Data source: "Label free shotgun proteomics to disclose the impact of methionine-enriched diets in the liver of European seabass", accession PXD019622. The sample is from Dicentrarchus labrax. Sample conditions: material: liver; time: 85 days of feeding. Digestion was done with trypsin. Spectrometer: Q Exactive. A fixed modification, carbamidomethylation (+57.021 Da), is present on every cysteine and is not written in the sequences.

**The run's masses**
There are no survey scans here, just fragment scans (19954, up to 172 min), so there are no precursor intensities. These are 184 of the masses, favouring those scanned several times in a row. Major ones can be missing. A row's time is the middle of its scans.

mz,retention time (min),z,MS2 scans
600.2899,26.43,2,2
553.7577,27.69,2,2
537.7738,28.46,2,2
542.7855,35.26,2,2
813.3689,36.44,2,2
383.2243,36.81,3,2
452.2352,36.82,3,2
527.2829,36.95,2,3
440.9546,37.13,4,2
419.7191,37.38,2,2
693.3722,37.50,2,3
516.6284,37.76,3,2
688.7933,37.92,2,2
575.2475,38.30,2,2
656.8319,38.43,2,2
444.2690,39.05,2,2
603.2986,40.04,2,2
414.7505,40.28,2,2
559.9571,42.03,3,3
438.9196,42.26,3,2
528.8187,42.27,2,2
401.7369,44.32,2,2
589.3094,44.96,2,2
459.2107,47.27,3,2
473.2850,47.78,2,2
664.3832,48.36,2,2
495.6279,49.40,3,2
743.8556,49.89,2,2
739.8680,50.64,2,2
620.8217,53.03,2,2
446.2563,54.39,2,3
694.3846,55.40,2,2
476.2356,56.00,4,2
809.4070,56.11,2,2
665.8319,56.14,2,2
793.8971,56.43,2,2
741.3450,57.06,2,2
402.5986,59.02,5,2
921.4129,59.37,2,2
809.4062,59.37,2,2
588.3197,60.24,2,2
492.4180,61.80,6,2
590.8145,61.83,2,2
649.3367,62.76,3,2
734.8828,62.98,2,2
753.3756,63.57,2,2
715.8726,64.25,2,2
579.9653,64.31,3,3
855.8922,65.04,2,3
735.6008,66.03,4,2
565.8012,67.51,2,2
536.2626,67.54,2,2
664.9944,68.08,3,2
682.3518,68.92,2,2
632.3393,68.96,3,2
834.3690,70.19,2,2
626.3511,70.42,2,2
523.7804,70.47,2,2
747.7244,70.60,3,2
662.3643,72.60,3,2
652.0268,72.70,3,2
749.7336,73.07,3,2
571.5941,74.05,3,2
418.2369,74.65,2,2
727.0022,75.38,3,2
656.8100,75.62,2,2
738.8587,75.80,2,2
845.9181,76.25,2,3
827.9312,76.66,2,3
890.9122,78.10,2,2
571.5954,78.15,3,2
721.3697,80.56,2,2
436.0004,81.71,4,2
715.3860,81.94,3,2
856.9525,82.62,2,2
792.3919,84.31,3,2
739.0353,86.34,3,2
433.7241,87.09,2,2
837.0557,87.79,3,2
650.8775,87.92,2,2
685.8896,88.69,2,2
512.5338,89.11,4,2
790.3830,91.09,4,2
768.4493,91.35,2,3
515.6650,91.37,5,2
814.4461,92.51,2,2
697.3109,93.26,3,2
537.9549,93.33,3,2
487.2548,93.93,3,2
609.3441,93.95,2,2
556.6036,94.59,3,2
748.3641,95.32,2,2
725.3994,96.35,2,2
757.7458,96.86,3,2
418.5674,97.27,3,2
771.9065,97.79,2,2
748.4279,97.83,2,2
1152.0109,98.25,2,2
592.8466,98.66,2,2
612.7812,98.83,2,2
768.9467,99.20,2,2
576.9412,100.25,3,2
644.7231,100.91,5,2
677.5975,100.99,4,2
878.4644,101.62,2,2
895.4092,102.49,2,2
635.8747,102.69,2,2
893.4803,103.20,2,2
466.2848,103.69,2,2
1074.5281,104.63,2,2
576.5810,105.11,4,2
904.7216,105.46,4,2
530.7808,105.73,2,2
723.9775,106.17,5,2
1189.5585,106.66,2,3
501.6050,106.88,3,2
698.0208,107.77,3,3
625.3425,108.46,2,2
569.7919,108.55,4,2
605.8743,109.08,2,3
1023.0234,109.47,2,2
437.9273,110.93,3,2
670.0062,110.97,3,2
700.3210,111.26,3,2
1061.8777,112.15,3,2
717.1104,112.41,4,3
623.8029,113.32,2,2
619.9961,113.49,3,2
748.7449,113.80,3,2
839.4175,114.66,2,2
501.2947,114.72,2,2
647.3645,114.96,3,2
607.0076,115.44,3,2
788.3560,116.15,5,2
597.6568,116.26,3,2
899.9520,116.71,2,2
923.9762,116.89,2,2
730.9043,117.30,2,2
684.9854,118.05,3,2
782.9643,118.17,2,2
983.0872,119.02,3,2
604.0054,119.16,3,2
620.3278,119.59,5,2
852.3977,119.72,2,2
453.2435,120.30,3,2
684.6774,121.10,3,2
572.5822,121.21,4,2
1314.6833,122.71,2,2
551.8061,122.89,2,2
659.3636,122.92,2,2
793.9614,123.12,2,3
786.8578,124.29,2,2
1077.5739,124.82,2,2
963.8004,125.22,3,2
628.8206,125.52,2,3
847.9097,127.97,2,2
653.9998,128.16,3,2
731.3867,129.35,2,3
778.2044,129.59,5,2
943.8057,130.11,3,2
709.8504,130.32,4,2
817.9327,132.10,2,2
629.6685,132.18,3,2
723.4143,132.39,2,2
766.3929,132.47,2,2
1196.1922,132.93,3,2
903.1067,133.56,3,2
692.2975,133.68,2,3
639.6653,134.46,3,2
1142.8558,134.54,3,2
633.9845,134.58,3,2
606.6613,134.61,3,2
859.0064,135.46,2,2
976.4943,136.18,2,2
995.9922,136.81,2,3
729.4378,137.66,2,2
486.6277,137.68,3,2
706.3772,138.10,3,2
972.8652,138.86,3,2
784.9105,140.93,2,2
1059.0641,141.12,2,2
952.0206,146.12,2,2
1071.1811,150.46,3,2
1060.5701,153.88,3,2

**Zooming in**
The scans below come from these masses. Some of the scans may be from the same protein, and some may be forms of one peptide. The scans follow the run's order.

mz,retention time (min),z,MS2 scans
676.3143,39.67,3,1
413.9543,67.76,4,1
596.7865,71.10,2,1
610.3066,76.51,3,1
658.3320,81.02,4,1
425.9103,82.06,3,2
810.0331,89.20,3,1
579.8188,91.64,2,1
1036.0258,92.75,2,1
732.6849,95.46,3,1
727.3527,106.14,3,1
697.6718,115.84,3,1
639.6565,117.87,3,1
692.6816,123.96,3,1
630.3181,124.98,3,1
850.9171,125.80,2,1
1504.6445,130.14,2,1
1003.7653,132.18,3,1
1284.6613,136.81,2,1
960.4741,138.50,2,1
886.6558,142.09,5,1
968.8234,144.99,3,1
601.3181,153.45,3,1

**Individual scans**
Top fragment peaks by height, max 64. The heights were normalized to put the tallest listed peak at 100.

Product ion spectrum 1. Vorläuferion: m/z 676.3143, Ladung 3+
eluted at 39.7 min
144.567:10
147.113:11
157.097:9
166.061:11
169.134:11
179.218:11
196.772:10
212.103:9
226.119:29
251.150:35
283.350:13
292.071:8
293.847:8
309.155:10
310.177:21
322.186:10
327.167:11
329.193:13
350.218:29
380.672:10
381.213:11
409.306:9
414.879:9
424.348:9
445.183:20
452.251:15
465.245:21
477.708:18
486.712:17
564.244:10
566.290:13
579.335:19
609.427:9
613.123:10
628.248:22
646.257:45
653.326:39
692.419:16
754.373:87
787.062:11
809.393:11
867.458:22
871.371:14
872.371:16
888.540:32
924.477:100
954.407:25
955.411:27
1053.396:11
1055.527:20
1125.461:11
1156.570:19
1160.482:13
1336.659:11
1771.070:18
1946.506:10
Candidate: GSYHGGSPQTMGLTSNAAYK, 99%
Ion assignments:
147.113 y1
226.119 int PQ
310.177 y2
327.167 y6++
381.213 y3
445.183 b4
452.251 y4
477.708 b10-H2O++
486.712 b10++
566.290 y5
628.248 b7-H2O
646.257 b7
653.326 y6
754.373 y7
867.458 y8
871.371 b9
924.477 y9
954.407 b10-H2O
955.411 b10-H2O iso1
1055.527 y10
1156.570 y11
1160.482 b12

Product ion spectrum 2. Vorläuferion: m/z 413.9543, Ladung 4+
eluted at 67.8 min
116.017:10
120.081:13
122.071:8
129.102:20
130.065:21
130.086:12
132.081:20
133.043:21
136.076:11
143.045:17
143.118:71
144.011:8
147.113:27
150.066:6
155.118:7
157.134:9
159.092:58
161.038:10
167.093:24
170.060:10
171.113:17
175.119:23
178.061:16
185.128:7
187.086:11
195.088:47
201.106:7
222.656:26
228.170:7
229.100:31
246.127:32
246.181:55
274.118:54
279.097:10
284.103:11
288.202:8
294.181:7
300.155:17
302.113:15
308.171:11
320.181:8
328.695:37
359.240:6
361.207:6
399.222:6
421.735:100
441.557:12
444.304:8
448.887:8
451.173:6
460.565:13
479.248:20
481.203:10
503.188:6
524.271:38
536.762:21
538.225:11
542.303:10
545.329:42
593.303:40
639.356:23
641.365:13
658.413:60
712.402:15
Candidate: CLGHLDDWPDRLR, 99%
Ion assignments:
133.043 a1
159.092 imm(W)
175.119 y1
222.656 y3++
246.127 a2
274.118 b2
288.202 y2
308.171 int LGH
320.181 y5-NH3++
328.695 y5++
421.735 y6++
441.557 y10+++
444.304 y3
460.565 y11+++
479.248 y7++
481.203 int HLDD
536.762 y8++
542.303 y4-NH3
593.303 y9++
639.356 y5-NH3

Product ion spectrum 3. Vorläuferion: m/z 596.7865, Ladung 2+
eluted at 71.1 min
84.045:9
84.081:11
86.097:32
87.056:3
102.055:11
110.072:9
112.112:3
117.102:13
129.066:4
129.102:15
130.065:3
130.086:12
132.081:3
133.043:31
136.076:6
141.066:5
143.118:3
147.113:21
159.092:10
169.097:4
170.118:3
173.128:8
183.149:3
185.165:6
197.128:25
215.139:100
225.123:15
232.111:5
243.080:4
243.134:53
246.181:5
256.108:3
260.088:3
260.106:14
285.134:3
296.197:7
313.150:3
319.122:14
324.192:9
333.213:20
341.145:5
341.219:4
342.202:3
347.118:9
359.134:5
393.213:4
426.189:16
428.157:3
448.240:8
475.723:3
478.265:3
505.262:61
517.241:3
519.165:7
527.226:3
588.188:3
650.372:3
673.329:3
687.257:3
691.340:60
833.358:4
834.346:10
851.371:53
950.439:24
Candidate: ELVCWGDSVK, 99%
Ion assignments:
84.045 imm(E-H2O)
84.081 imm(K-NH3)
86.097 imm(L/I)
102.055 a1
129.102 y1-H2O
130.086 y1-NH3
133.043 imm(C(cam))
147.113 y1
159.092 imm(W)
215.139 a2
225.123 b2-H2O
232.111 int VC-CO
243.134 b2
246.181 y2
260.088 int GDS
260.106 int VC
319.122 int CW-CO
324.192 b3-H2O
333.213 y3
342.202 b3
347.118 int CW
359.134 int WGD
426.189 y7++
448.240 y4
475.723 y8++
505.262 y5
519.165 int CWGD
673.329 y6-H2O
691.340 y6
833.358 y7-H2O
834.346 y7-NH3
851.371 y7
950.439 y8

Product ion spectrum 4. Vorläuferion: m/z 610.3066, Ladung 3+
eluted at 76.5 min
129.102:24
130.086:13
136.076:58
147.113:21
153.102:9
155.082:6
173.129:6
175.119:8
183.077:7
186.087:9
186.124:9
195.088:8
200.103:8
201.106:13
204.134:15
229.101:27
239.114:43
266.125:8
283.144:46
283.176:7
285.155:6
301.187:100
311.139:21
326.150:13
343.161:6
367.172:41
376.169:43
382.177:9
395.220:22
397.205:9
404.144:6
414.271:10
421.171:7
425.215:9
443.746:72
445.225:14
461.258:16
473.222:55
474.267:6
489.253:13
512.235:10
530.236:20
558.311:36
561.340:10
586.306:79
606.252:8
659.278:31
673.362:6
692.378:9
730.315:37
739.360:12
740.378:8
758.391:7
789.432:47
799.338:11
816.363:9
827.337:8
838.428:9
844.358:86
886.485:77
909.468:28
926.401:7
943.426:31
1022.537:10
Candidate: THQYEANVPPMFIPGK, 99%
Ion assignments:
129.102 y1-H2O
130.086 y1-NH3
136.076 imm(Y)
147.113 y1
155.082 int PG
186.087 int AN
186.124 y2-H2O
201.106 int PM-CO
204.134 y2
229.101 int PM
239.114 b2
266.125 int HQ
283.176 y3-H2O
285.155 int ANV
301.187 y3
326.150 int PPM
367.172 b3
376.169 int PMF
395.220 y7++
414.271 y4
421.171 int QYE
443.746 y8++
473.222 int PPMF
489.253 int PMFI
530.236 b4
561.340 y5
586.306 int PPMFI
659.278 b5
692.378 y6
730.315 b6
789.432 y7
816.363 a7
827.337 b7-NH3
844.358 b7
886.485 y8
926.401 b8-NH3
943.426 b8

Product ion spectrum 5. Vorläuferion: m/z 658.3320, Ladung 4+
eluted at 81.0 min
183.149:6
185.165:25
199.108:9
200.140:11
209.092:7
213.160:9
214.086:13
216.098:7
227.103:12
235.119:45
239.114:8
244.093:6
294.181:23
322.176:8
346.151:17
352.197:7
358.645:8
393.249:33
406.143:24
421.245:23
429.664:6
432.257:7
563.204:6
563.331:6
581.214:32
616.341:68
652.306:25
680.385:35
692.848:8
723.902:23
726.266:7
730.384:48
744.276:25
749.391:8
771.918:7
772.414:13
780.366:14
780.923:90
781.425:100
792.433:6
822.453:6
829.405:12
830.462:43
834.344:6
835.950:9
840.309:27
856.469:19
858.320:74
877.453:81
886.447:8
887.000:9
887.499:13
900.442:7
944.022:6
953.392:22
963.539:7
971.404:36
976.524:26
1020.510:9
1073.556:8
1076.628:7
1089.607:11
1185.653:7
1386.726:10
Candidate: HPECGYNLVNSPHLRPAWVLDR, 90%
Ion assignments:
185.165 int LV-CO
199.108 int PE-CO
209.092 int PE-H2O
213.160 int LV
227.103 int PE
235.119 b2
346.151 b3-H2O
429.664 b7++
563.204 b5-H2O
563.331 y9++
581.214 b5
680.385 y11++
723.902 y12++
726.266 b6-H2O
744.276 b6
771.918 y13-H2O++
772.414 y13-NH3++
780.923 y13++
781.425 y13++ iso1
830.462 y14++
840.309 b7-H2O
856.469 y7
858.320 b7
887.000 y15++
887.499 y15++ iso1
944.022 y16++
953.392 b8-H2O
971.404 b8

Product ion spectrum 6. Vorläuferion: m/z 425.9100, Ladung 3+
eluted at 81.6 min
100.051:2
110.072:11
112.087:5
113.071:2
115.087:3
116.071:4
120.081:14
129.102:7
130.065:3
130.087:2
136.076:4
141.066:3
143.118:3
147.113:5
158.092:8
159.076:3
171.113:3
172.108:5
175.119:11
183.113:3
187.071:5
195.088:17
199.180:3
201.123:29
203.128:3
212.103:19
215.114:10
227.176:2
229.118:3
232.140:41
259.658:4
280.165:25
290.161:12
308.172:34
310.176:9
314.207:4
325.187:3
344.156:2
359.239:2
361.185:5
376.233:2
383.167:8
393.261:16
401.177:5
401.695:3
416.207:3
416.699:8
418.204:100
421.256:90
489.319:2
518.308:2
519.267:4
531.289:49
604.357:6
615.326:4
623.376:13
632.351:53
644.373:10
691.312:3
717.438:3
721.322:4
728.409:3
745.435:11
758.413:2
Candidate: HGLIPNLLGEGR, 99%
Ion assignments:
110.072 imm(H)
112.087 imm(R-NH3)
143.118 int GL-CO
158.092 y1-NH3
159.076 int GE-CO
171.113 int GL
175.119 y1
187.071 int GE
195.088 b2
199.180 int LI-CO
212.103 int PN
215.114 y2-NH3
227.176 int LI
232.140 y2
259.658 b5++
290.161 b3-H2O
308.172 b3
325.187 int IPN
344.156 y3-NH3
361.185 y3
393.261 a4
401.177 y4-NH3
418.204 y4
421.256 b4
518.308 b5
531.289 y5
604.357 a6
615.326 b6-NH3
632.351 b6
644.373 y6
717.438 a7
728.409 b7-NH3
745.435 b7
758.413 y7

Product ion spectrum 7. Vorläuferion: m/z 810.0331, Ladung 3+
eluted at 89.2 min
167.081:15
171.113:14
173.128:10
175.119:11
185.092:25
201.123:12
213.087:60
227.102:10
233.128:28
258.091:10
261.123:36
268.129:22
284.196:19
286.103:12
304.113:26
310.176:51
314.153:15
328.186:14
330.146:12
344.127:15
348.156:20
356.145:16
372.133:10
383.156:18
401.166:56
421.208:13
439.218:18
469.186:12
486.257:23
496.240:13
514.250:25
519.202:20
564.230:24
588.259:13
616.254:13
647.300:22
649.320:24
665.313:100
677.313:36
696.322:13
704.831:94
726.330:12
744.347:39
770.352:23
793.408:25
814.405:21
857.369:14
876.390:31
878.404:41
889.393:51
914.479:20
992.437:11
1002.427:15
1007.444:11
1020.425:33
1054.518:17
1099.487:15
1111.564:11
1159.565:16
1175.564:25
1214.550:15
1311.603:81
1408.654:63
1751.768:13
Candidate: YPSTDLPDMPPCNFKPEEYK, 95%
Ion assignments:
167.081 int PS-H2O
185.092 int PS
213.087 int PD
227.102 int PE
233.128 a2
258.091 int PC
261.123 b2
286.103 int STD-H2O
304.113 int STD
310.176 y2
330.146 b3-H2O
344.127 int PDM
348.156 b3
356.145 int PEE
372.133 int PCN
401.166 int PSTD
421.208 y3-H2O
439.218 y3
469.186 int PPCN
514.250 int PSTDL
519.202 int PCNF
564.230 b5
616.254 int PPCNF
647.300 y5-H2O
649.320 a6
665.313 y5
677.313 b6
696.322 y11-NH3++
704.831 y11++
744.347 int PPCNFK
770.352 y12++
793.408 y6
876.390 y14++
889.393 b8
992.437 a9
1002.427 b9-H2O
1020.425 b9
1054.518 y8
1214.550 precursor++
1311.603 y10
1408.654 y11
1751.768 y14

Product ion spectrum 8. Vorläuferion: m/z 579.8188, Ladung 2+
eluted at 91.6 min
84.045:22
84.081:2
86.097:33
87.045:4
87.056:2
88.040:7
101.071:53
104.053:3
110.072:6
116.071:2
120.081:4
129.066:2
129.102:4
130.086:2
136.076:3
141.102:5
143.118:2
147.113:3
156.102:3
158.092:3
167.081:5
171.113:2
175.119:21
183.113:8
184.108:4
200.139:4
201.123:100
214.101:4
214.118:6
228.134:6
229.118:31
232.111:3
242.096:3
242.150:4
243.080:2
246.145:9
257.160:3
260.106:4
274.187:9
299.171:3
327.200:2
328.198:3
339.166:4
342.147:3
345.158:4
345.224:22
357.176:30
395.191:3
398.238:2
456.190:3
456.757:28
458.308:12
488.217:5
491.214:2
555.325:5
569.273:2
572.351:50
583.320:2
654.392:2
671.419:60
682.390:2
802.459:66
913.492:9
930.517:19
Candidate: DLQMVNIAVR, 99%
Ion assignments:
84.045 imm(Q-NH3)
86.097 imm(L/I)
87.056 imm(N)
88.040 a1
101.071 imm(Q)
104.053 imm(M)
143.118 int AV-CO
158.092 y1-NH3
171.113 int AV
175.119 y1
200.139 int NI-CO
201.123 a2
214.118 int VN
228.134 int NI
229.118 b2
232.111 int QM-CO
242.150 int LQ
257.160 y2-NH3
260.106 int QM
274.187 y2
299.171 int NIA
327.200 int VNI
328.198 y3-NH3
339.166 b3-H2O
345.158 int MVN
345.224 y3
357.176 b3
398.238 int VNIA
458.308 y4
488.217 b4
555.325 y5-NH3
569.273 b5-H2O
572.351 y5
654.392 y6-NH3
671.419 y6
802.459 y7
913.492 y8-NH3
930.517 y8

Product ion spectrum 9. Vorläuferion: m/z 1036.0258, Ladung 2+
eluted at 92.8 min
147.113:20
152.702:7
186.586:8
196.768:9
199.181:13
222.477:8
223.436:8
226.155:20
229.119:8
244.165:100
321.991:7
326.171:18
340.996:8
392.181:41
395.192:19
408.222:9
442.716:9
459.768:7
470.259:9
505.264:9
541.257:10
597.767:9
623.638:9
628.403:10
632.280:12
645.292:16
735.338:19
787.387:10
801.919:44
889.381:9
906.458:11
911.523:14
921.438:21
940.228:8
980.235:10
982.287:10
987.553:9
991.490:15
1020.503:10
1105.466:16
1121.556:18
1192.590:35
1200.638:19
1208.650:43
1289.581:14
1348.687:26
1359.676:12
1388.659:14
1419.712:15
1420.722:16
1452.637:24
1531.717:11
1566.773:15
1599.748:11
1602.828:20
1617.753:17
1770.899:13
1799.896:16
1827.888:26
Candidate: YLDLFAGVATVSVGHCHPK, 99%
Ion assignments:
147.113 y1
226.155 y2-H2O
244.165 y2
392.181 b3
505.264 b4
541.257 y4
735.338 y6
921.438 y8
1020.503 y9
1121.556 y10
1192.590 y11
1348.687 y13
1419.712 y14
1420.722 y14 iso1
1566.773 y15
1799.896 a17
1827.888 b17

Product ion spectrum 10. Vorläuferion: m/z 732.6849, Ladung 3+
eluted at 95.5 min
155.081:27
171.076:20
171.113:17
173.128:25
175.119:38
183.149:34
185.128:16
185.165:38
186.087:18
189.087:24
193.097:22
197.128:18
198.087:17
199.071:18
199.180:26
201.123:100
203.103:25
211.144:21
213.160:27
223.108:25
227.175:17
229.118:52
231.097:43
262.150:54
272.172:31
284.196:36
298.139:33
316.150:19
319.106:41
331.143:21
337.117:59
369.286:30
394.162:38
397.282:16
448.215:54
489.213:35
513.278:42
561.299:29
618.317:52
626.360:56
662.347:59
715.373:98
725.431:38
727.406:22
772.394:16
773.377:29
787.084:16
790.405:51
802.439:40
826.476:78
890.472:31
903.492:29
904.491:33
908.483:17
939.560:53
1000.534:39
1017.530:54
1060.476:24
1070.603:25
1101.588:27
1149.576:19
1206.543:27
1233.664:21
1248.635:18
Candidate: ESGYNM(ox)IHFTPLQTLGESR, 99%
Ion assignments:
175.119 y1
189.087 a2
199.071 b2-H2O
262.150 y2
448.215 y4
561.299 y5
662.347 y6
772.394 y7-H2O
773.377 y7-NH3
790.405 y7
903.492 y8
904.491 y8 iso1
1000.534 y9
1101.588 y10

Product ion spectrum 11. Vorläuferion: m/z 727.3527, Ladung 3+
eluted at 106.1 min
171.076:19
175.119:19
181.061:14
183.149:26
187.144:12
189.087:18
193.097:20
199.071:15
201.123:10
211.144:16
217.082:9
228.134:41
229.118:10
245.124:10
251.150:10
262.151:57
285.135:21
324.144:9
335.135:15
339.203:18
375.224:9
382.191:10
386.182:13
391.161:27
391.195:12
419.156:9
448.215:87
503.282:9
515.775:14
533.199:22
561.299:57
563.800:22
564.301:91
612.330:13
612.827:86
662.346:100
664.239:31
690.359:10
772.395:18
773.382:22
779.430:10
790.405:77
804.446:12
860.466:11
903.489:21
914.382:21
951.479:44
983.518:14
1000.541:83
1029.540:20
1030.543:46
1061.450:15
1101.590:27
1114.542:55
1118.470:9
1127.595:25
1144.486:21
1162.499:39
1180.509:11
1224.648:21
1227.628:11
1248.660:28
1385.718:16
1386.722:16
Against scan 10, this peptide measures about 16.00 Da lighter. Recurring here: that scan's y2, y4, y5, y6, y7, y8, y9 and y10.
Candidate: ESGYNMIHFTPLQTLGESR, 99%
Ion assignments:
175.119 y1
183.149 int PL-CO
189.087 a2
199.071 b2-H2O
211.144 int PL
217.082 b2
245.124 y2-NH3
251.150 int IH
262.151 y2
285.135 int HF
335.135 int GYN
339.203 int PLQ
382.191 int MIH
386.182 int HFT
391.195 y3
419.156 b4-H2O
448.215 y4
533.199 b5-H2O
561.299 y5
662.346 y6
664.239 b6-H2O
772.395 y7-H2O
773.382 y7-NH3
790.405 y7
903.489 y8
914.382 b8-H2O
983.518 y9-NH3
1000.541 y9
1061.450 b9-H2O
1101.590 y10
1162.499 b10-H2O
1180.509 b10
1248.660 y11
1385.718 y12
1386.722 y12 iso1

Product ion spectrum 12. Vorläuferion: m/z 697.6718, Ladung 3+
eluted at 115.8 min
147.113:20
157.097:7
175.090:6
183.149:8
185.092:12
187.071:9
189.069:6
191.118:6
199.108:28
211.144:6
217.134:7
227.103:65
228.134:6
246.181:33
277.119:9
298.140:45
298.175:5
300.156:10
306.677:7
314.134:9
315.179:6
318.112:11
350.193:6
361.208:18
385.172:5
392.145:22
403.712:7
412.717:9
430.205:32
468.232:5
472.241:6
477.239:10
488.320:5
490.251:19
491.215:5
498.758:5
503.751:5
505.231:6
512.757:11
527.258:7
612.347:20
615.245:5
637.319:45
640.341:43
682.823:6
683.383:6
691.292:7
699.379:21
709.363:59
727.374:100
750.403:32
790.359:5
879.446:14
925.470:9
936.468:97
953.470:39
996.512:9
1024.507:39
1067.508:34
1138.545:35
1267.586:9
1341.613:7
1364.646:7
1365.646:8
Candidate: ASRDPLSPEAMGEIFEDVK, 99%
Ion assignments:
147.113 y1
157.097 int SP-CO
183.149 int PL-CO
185.092 int SP
187.071 int GE
189.069 int MG
199.108 int PE-CO
211.144 int PL
227.103 int PE
246.181 y2
277.119 int FE
298.140 int PEA
298.175 int PLS
300.156 int GEI
314.134 int SPE
315.179 b3
318.112 int MGE
361.208 y3
385.172 int SPEA
392.145 int FED
403.712 b8-H2O++
412.717 b8++
430.205 b4
468.232 b9-H2O++
472.241 y4-H2O
477.239 b9++
490.251 y4
491.215 int FEDV
503.751 b10-H2O++
505.231 int IFED
512.757 b10++
527.258 b5
612.347 a6
615.245 int PEAMGE
637.319 y5
640.341 b6
682.823 y12++
699.379 a7
709.363 b7-H2O
727.374 b7
750.403 y6
879.446 y7
925.470 a9
936.468 y8
953.470 b9
996.512 a10
1024.507 b10
1067.508 y9
1138.545 y10
1267.586 y11
1341.613 b13
1364.646 y12
1365.646 y12 iso1

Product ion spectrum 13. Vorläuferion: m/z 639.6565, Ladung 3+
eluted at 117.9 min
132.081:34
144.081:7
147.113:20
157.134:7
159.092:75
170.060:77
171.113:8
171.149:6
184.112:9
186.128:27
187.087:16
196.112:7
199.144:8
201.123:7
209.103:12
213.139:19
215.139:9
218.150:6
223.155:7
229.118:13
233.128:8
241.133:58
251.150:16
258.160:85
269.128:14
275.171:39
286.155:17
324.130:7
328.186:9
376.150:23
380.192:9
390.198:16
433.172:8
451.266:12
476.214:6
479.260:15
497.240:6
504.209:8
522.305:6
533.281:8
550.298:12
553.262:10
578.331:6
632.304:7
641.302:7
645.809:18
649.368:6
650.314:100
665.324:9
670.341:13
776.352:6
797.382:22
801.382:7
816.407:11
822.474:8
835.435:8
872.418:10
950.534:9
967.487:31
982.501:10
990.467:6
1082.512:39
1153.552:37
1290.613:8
Candidate: WVVELHAN(deam)GLFPYDGAK, 99%
Ion assignments:
147.113 y1
159.092 imm(W)
171.113 int GL
171.149 int VV-CO
187.087 y4-NH3++
199.144 int VV
201.123 y2-NH3
209.103 int HA
218.150 y2
223.155 int LH-CO
229.118 int VE
251.150 int LH
258.160 a2
275.171 y3
286.155 b2
324.130 int HAN(deam)
328.186 int VVE
376.150 int PYD
380.192 int ELH
390.198 y4
433.172 int PYDG
479.260 int VELH
504.209 int PYDGA
553.262 y5
632.304 y6-H2O
645.809 y12++
650.314 y6
797.382 y7
816.407 y15++
967.487 y9
990.467 b9-NH3
1082.512 y10
1153.552 y11
1290.613 y12

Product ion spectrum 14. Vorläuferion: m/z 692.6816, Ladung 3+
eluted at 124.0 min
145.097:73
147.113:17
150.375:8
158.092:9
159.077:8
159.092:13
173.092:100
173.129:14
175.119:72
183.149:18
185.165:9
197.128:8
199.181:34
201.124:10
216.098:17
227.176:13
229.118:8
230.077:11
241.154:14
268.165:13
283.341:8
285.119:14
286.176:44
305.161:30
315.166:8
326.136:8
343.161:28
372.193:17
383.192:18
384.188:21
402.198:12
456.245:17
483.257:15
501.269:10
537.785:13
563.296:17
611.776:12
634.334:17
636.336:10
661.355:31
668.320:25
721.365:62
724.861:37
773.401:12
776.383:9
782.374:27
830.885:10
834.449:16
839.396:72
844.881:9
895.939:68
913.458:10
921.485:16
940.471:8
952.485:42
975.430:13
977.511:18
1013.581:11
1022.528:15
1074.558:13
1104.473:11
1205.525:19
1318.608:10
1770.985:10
Candidate: TALLNDLLTESEDMAQRR, 99%
Ion assignments:
145.097 a2
158.092 y1-NH3
173.092 b2
175.119 y1
199.181 int LL-CO
201.124 int DL-CO
227.176 int LL
229.118 int DL
230.077 int ND
268.165 b3-H2O
286.176 b3
343.161 int LND
456.245 int LLND
611.776 y10++
661.355 y5
668.320 y11++
724.861 y12++
776.383 y6
782.374 y13++
830.885 y14-NH3++
839.396 y14++
895.939 y15++
952.485 y16++
975.430 y8-NH3
1104.473 y9-NH3
1205.525 y10-NH3
1318.608 y11-NH3

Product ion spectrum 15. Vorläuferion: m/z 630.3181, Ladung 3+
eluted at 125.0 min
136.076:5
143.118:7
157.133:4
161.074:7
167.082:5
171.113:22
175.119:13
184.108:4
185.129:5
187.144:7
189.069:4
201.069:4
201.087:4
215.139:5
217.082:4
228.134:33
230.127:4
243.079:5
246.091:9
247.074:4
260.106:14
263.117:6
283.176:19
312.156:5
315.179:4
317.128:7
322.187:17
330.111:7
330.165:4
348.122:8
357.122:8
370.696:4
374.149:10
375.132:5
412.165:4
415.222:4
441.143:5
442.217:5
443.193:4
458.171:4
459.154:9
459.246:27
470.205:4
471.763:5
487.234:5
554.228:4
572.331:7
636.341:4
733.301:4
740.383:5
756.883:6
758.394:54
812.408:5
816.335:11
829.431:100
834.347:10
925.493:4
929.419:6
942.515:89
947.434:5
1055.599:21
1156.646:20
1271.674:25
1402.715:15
Candidate: IGGMQMDTILAEGLHFR, 99%
Ion assignments:
143.118 a2
157.133 int LA-CO
161.074 int GM-CO
171.113 b2
175.119 y1
185.129 int LA
187.144 int TI-CO
189.069 int GM
201.087 int AE
215.139 int TI
217.082 int DT
228.134 b3
230.127 y3++
246.091 int GGM
247.074 int MD
260.106 int MQ
312.156 int DTI-H2O
315.179 y5++
317.128 int GMQ
322.187 y2
330.111 int MDT-H2O
330.165 int DTI
348.122 int MDT
370.696 y6-H2O++
374.149 int GGMQ
375.132 int QMD
415.222 y7++
442.217 y3-NH3
459.246 y3
470.205 b5-NH3
471.763 y8++
487.234 b5
572.331 y4
636.341 y11++
733.301 b7
740.383 y6-H2O
756.883 y13-H2O++
758.394 y6
812.408 y7-NH3
816.335 b8-H2O
829.431 y7
834.347 b8
925.493 y8-NH3
929.419 b9-H2O
942.515 y8
947.434 b9
1055.599 y9
1156.646 y10
1271.674 y11
1402.715 y12

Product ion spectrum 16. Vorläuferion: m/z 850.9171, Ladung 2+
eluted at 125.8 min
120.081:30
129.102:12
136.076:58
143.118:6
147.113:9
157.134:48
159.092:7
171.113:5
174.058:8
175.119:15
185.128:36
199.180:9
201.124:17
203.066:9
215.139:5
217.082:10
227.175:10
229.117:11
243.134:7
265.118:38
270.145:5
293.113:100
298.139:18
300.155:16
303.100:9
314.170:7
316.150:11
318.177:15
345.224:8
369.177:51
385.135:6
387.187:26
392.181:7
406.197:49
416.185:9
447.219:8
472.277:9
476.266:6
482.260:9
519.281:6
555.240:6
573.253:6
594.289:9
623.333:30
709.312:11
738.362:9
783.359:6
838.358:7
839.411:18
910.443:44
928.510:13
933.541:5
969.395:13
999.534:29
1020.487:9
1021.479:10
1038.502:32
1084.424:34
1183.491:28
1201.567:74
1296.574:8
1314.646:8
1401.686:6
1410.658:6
Candidate: AIDSIYQATDFMGIR, 99%
Ion assignments:
120.081 imm(F)
136.076 imm(Y)
143.118 int GI-CO
157.134 a2
171.113 int GI
175.119 y1
185.128 b2
201.124 int SI
203.066 int DS
217.082 int TD
229.117 int ID
298.139 int IDS-H2O
300.155 b3
316.150 int IDS
345.224 y3
369.177 b4-H2O
387.187 b4
476.266 y4
482.260 b5-H2O
623.333 y5
738.362 y6
839.411 y7
910.443 y8
1020.487 y9-H2O
1021.479 y9-NH3
1038.502 y9
1201.567 y10
1314.646 y11
1401.686 y12
Probable co-eluting peptide: YELLVDMEDFEGNK (2+, m/z 851.38): y1 147.113, b2 293.113, y3 318.177, b3 406.197, y4 447.219, b4 519.281, y5 594.289, y6 709.312, y7 838.358, y8 969.395, y9 1084.424, y10 1183.491, y11 1296.574

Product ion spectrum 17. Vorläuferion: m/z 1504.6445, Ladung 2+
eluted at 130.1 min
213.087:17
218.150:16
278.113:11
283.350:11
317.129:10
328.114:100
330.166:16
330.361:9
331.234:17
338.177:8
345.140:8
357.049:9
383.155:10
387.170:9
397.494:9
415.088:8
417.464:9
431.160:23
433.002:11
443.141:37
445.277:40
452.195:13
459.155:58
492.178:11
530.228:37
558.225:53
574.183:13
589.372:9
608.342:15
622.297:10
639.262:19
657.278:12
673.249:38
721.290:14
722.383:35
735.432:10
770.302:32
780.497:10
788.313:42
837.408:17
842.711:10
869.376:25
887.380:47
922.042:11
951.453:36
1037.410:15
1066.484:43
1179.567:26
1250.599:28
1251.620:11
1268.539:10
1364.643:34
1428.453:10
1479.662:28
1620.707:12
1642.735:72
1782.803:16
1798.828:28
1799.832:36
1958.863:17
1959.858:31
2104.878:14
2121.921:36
Candidate: TLDPDDMVYCGVYDNALDNDNYNLAK, 99%
Ion assignments:
213.087 int DP
218.150 y2
278.113 int NY
317.129 int CGV
328.114 int DPD
330.166 b3
331.234 y3
443.141 int DPDD
445.277 y4
459.155 int PDDM
558.225 int PDDMV
608.342 y5
639.262 b6-H2O
657.278 b6
721.290 int PDDMVY
722.383 y6
770.302 b7-H2O
788.313 b7
837.408 y7
869.376 b8-H2O
887.380 b8
951.453 y8
1066.484 y9
1179.567 y10
1250.599 y11
1364.643 y12
1479.662 y13
1642.735 y14
1798.828 y16
1799.832 y16 iso1
1958.863 y17
1959.858 y17 iso1
2104.878 y18-NH3
2121.921 y18

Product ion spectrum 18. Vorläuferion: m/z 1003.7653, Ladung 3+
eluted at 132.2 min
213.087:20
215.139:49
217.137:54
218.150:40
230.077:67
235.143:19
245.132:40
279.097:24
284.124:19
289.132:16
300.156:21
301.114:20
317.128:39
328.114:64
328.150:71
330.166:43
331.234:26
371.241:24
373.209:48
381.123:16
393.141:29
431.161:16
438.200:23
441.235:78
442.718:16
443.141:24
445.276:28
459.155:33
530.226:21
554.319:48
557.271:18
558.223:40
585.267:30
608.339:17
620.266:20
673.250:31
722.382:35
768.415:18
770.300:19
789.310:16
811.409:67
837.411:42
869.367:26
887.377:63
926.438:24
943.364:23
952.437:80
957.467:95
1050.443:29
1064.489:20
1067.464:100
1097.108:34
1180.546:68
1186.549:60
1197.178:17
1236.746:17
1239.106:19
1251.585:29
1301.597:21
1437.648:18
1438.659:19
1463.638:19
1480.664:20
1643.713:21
Relative to scan 17, this peptide measures about 1.00 Da heavier. The peaks in common include that scan's b3, b8, y2, y3, y4, y5, y6 and y7. Moved by the same mass: scan 17's y8 to 952.437, y9 to 1067.464, y10 to 1180.546, y11 to 1251.585, y13 to 1480.664.
Candidate: TLDPDDMVYCGVYDNALDN(deam)DNYNLAK, 99%
Ion assignments:
215.139 b2
218.150 y2
300.156 int ALD
301.114 int DNA
317.128 int CGV
328.114 int DPD
330.166 b3
331.234 y3
381.123 int YCG
393.141 int YDN
443.141 int DPDD
445.276 y4
459.155 int PDDM
558.223 int PDDMV
608.339 y5
722.382 y6
770.300 b7-H2O
837.411 y7
869.367 b8-H2O
887.377 b8
952.437 y8
1050.443 b9
1067.464 y9
1180.546 y10
1251.585 y11
1463.638 y13-NH3
1480.664 y13
1643.713 y14

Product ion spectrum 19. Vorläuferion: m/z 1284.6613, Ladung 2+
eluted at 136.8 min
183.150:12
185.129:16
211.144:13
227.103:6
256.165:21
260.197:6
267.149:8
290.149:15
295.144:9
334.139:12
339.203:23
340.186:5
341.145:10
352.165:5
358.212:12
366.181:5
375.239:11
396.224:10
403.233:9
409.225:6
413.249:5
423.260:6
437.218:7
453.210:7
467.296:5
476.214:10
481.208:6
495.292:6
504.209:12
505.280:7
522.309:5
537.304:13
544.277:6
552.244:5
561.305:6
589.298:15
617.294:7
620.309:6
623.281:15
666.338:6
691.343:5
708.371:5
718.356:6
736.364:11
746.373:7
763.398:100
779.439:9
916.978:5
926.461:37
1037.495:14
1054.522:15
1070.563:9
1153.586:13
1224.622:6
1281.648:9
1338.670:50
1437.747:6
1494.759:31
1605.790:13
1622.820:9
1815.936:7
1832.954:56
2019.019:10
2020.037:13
Candidate: IAAFFGEPIQGVGGAVQYPENYLK, 99%
Ion assignments:
183.150 int PI-CO
185.129 b2
211.144 int PI
227.103 int EP
256.165 b3
260.197 y2
267.149 int FF-CO
290.149 int AAF
295.144 int FF
334.139 int FGE
339.203 int PIQ
340.186 int EPI
341.145 int PEN
352.165 int FFG
366.181 int AFF
375.239 a4
396.224 int PIQG
403.233 b4
423.260 y3
437.218 int AAFF
481.208 int FFGE
495.292 int PIQGV
504.209 int YPEN
537.304 y4
617.294 int PENYL
708.371 a7
718.356 b7-H2O
736.364 b7
746.373 y6-NH3
763.398 y6
916.978 y17++
926.461 y7
1037.495 y8-NH3
1054.522 y8
1153.586 y9
1224.622 y10
1281.648 y11
1338.670 y12
1437.747 y13
1494.759 y14
1605.790 y15-NH3
1622.820 y15
1815.936 y17-NH3
1832.954 y17
2019.019 y19
2020.037 y19 iso1

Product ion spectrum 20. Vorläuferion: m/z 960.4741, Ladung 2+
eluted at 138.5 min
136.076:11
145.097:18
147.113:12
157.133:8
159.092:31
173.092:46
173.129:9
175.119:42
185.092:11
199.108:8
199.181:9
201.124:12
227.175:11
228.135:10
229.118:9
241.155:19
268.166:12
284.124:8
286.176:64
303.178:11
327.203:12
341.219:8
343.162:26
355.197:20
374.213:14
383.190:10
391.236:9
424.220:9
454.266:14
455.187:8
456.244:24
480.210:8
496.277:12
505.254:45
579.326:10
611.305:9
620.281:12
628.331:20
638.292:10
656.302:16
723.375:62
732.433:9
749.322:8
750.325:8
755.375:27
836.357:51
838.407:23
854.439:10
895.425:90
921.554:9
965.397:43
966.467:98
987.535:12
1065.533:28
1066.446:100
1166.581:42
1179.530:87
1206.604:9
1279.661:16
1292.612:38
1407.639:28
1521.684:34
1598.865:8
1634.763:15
Against scan 14, this peptide measures about 156.09 Da lighter. Shared peaks include scan 14's b2, b3 and y1. Moved by the same mass: that scan's y5 to 505.254 (y4 here), y6 to 620.281 (y5 here).
Candidate: TALLNDLLTESEDMAQR, 99%
Ion assignments:
145.097 a2
173.092 b2
175.119 y1
199.181 int LL-CO
201.124 int DL-CO
227.175 int LL
228.135 int LN
229.118 int DL
268.166 b3-H2O
286.176 b3
303.178 y2
341.219 int LLN
343.162 int LND
374.213 y3
456.244 int LLND
496.277 b5-NH3
505.254 y4
611.305 b6-NH3
620.281 y5
628.331 b6
638.292 y11-NH3++
749.322 y6
836.357 y7
965.397 y8
1066.446 y9
1179.530 y10
1292.612 y11
1407.639 y12
1521.684 y13
1634.763 y14

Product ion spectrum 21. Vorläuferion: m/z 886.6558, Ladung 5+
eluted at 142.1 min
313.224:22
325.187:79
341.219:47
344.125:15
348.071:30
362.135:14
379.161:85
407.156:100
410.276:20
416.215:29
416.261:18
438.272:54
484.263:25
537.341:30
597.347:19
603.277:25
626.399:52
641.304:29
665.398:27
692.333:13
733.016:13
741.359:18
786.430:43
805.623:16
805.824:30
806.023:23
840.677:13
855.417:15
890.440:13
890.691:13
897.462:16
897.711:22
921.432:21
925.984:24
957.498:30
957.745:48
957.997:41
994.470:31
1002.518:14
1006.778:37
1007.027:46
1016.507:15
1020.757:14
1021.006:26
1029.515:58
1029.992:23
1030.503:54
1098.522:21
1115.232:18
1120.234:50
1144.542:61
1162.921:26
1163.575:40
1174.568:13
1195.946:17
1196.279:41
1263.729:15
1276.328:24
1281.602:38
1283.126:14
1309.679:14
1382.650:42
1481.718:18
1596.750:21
Candidate: YGGEPVGALVQPSLRPLMPSIAHAMFLDVTHDNECPIQLR, 90%
Ion assignments:
325.187 int VQP
341.219 int LVQ
379.161 a4
407.156 b4
416.261 y3
438.272 int LVQP
537.341 int PVGALV
603.277 b6
626.399 y5
641.304 y10++
741.359 y12++
786.430 y6
855.417 y14++
897.462 y7-H2O
994.470 y16++
1029.515 y8
1029.992 y17++
1030.503 y17++ iso1
1098.522 y18++
1120.234 y29+++
1144.542 y9
1162.921 y30+++
1195.946 y31+++
1196.279 y31+++ iso1
1276.328 y34+++
1281.602 y10
1382.650 y11
1481.718 y12
1596.750 y13

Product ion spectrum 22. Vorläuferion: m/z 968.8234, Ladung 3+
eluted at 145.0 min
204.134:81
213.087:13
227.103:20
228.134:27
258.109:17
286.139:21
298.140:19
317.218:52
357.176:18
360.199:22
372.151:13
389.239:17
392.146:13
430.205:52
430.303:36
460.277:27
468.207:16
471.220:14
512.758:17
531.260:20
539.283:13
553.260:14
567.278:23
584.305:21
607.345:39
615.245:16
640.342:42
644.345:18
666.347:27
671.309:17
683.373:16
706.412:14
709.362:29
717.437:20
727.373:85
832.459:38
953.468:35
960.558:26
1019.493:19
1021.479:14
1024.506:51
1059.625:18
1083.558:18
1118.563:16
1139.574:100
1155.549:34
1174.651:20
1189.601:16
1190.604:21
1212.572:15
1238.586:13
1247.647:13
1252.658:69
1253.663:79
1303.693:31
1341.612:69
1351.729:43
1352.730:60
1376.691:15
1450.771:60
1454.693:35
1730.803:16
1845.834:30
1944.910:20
Against scan 12, this peptide measures about 813.45 Da heavier. Recurring here: scan 12's b4, b6, b7, b9, b10, b10++ and b13. Moved by the same mass: that scan's y1 to 960.558 (y9 here), y2 to 1059.625 (y10 here), y3 to 1174.651 (y11 here), y4 to 1303.693 (y12 here), y5 to 1450.771 (y13 here).
Candidate: ASRDPLSPEAMGEIFEDVKDMGVLIGK, 99%
Ion assignments:
204.134 y2
213.087 int DP
227.103 int PE
298.140 int PEA
317.218 y3
392.146 int FED
430.205 b4
430.303 y4
512.758 b10++
615.245 int PEAMGE
640.342 b6
671.309 b13++
709.362 b7-H2O
717.437 y7
727.373 b7
832.459 y8
953.468 b9
960.558 y9
1024.506 b10
1059.625 y10
1155.549 b11
1174.651 y11
1189.601 y22++
1212.572 b12
1303.693 y12
1341.612 b13
1450.771 y13
1454.693 b14
1730.803 b16
1845.834 b17
1944.910 b18
Probable co-eluting peptide: LNAGEVVIGDGGFVFALEK (2+, m/z 968.02): b2 228.134, y3 389.239, y4 460.277, b6 584.305, y5 607.345, b7 683.373, y6 706.412, y11 1139.574, y12 1252.658, y13 1351.729

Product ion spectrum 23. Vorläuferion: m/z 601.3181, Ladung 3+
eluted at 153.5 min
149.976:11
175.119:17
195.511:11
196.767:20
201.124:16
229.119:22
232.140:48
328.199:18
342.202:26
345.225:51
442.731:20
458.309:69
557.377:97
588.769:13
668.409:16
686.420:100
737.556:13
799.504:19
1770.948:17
Candidate: LDLMDAGTDALEVLLGR, 99%
Ion assignments:
175.119 y1
201.124 a2
229.119 b2
232.140 y2
328.199 y3-NH3
342.202 b3
345.225 y3
458.309 y4
557.377 y5
668.409 y6-H2O
686.420 y6
799.504 y7

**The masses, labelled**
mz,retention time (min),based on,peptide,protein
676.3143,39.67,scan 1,GSYHGGSPQTMGLTSNAAYK,"Alanine--glyoxylate aminotransferase 2, mitochondrial (A0A8C4HAX1)"
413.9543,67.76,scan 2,CLGHLDDWPDRLR,agla
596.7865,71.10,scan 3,ELVCWGDSVK,agla
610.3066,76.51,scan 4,THQYEANVPPMFIPGK,agla
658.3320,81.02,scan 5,HPECGYNLVNSPHLRPAWVLDR,agla
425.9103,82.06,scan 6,HGLIPNLLGEGR,agla
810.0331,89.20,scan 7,YPSTDLPDMPPCNFKPEEYK,"Alanine--glyoxylate aminotransferase 2, mitochondrial (A0A8C4HAX1)"
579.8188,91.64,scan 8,DLQMVNIAVR,phb2b
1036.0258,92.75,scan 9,YLDLFAGVATVSVGHCHPK,"Alanine--glyoxylate aminotransferase 2, mitochondrial (A0A8C4HAX1)"
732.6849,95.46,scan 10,ESGYNM(ox)IHFTPLQTLGESR,agla
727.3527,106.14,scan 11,ESGYNMIHFTPLQTLGESR,agla
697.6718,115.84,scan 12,ASRDPLSPEAMGEIFEDVK,"Alanine--glyoxylate aminotransferase 2, mitochondrial (A0A8C4HAX1)"
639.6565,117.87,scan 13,WVVELHAN(deam)GLFPYDGAK,agla
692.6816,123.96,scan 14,TALLNDLLTESEDMAQRR,dnm1l
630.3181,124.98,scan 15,IGGMQMDTILAEGLHFR,phb2b
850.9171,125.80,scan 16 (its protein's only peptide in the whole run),AIDSIYQATDFMGIR,adam10a (rests on one peptide)
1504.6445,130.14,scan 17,TLDPDDMVYCGVYDNALDNDNYNLAK,agla
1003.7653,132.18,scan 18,TLDPDDMVYCGVYDNALDN(deam)DNYNLAK,agla
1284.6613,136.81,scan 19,IAAFFGEPIQGVGGAVQYPENYLK,"Alanine--glyoxylate aminotransferase 2, mitochondrial (A0A8C4HAX1)"
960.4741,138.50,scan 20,TALLNDLLTESEDMAQR,dnm1l
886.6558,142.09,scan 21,YGGEPVGALVQPSLRPLMPSIAHAMFLDVTHDNECPIQLR,agla
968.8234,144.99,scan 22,ASRDPLSPEAMGEIFEDVKDMGVLIGK,"Alanine--glyoxylate aminotransferase 2, mitochondrial (A0A8C4HAX1)"
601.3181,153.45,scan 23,LDLMDAGTDALEVLLGR,a variant or close relative of dnm1l

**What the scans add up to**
- Scans 1, 7, 9, 12, 19 and 22: 6 peptides of Alanine--glyoxylate aminotransferase 2, mitochondrial (LOC127370292, A0A8C4HAX1). These scans cover residues 43-62, 109-127, 200-219, 286-309 and 451-477 of its 516 residues.
- Scans 2, 3, 4, 5, 6, 10, 11, 13, 17, 18 and 21: 9 peptides of Glycogen debranching enzyme (agla, A0A8C4DB78). These scans cover residues 149-161, 165-183, 244-265, 491-500, 604-643, 764-779, 1141-1152, 1302-1318 and 1422-1447 of its 1538 residues.
- Scans 8 and 15: 2 peptides of Prohibitin (phb2b, A0A8C4EUT0). These scans cover residues 64-80 and 107-116 of its 306 residues.
- Scans 14, 20 and 23: 3 peptides of Dynamin-1-like protein (dnm1l, A0A8C4IMG3) or of its close relatives.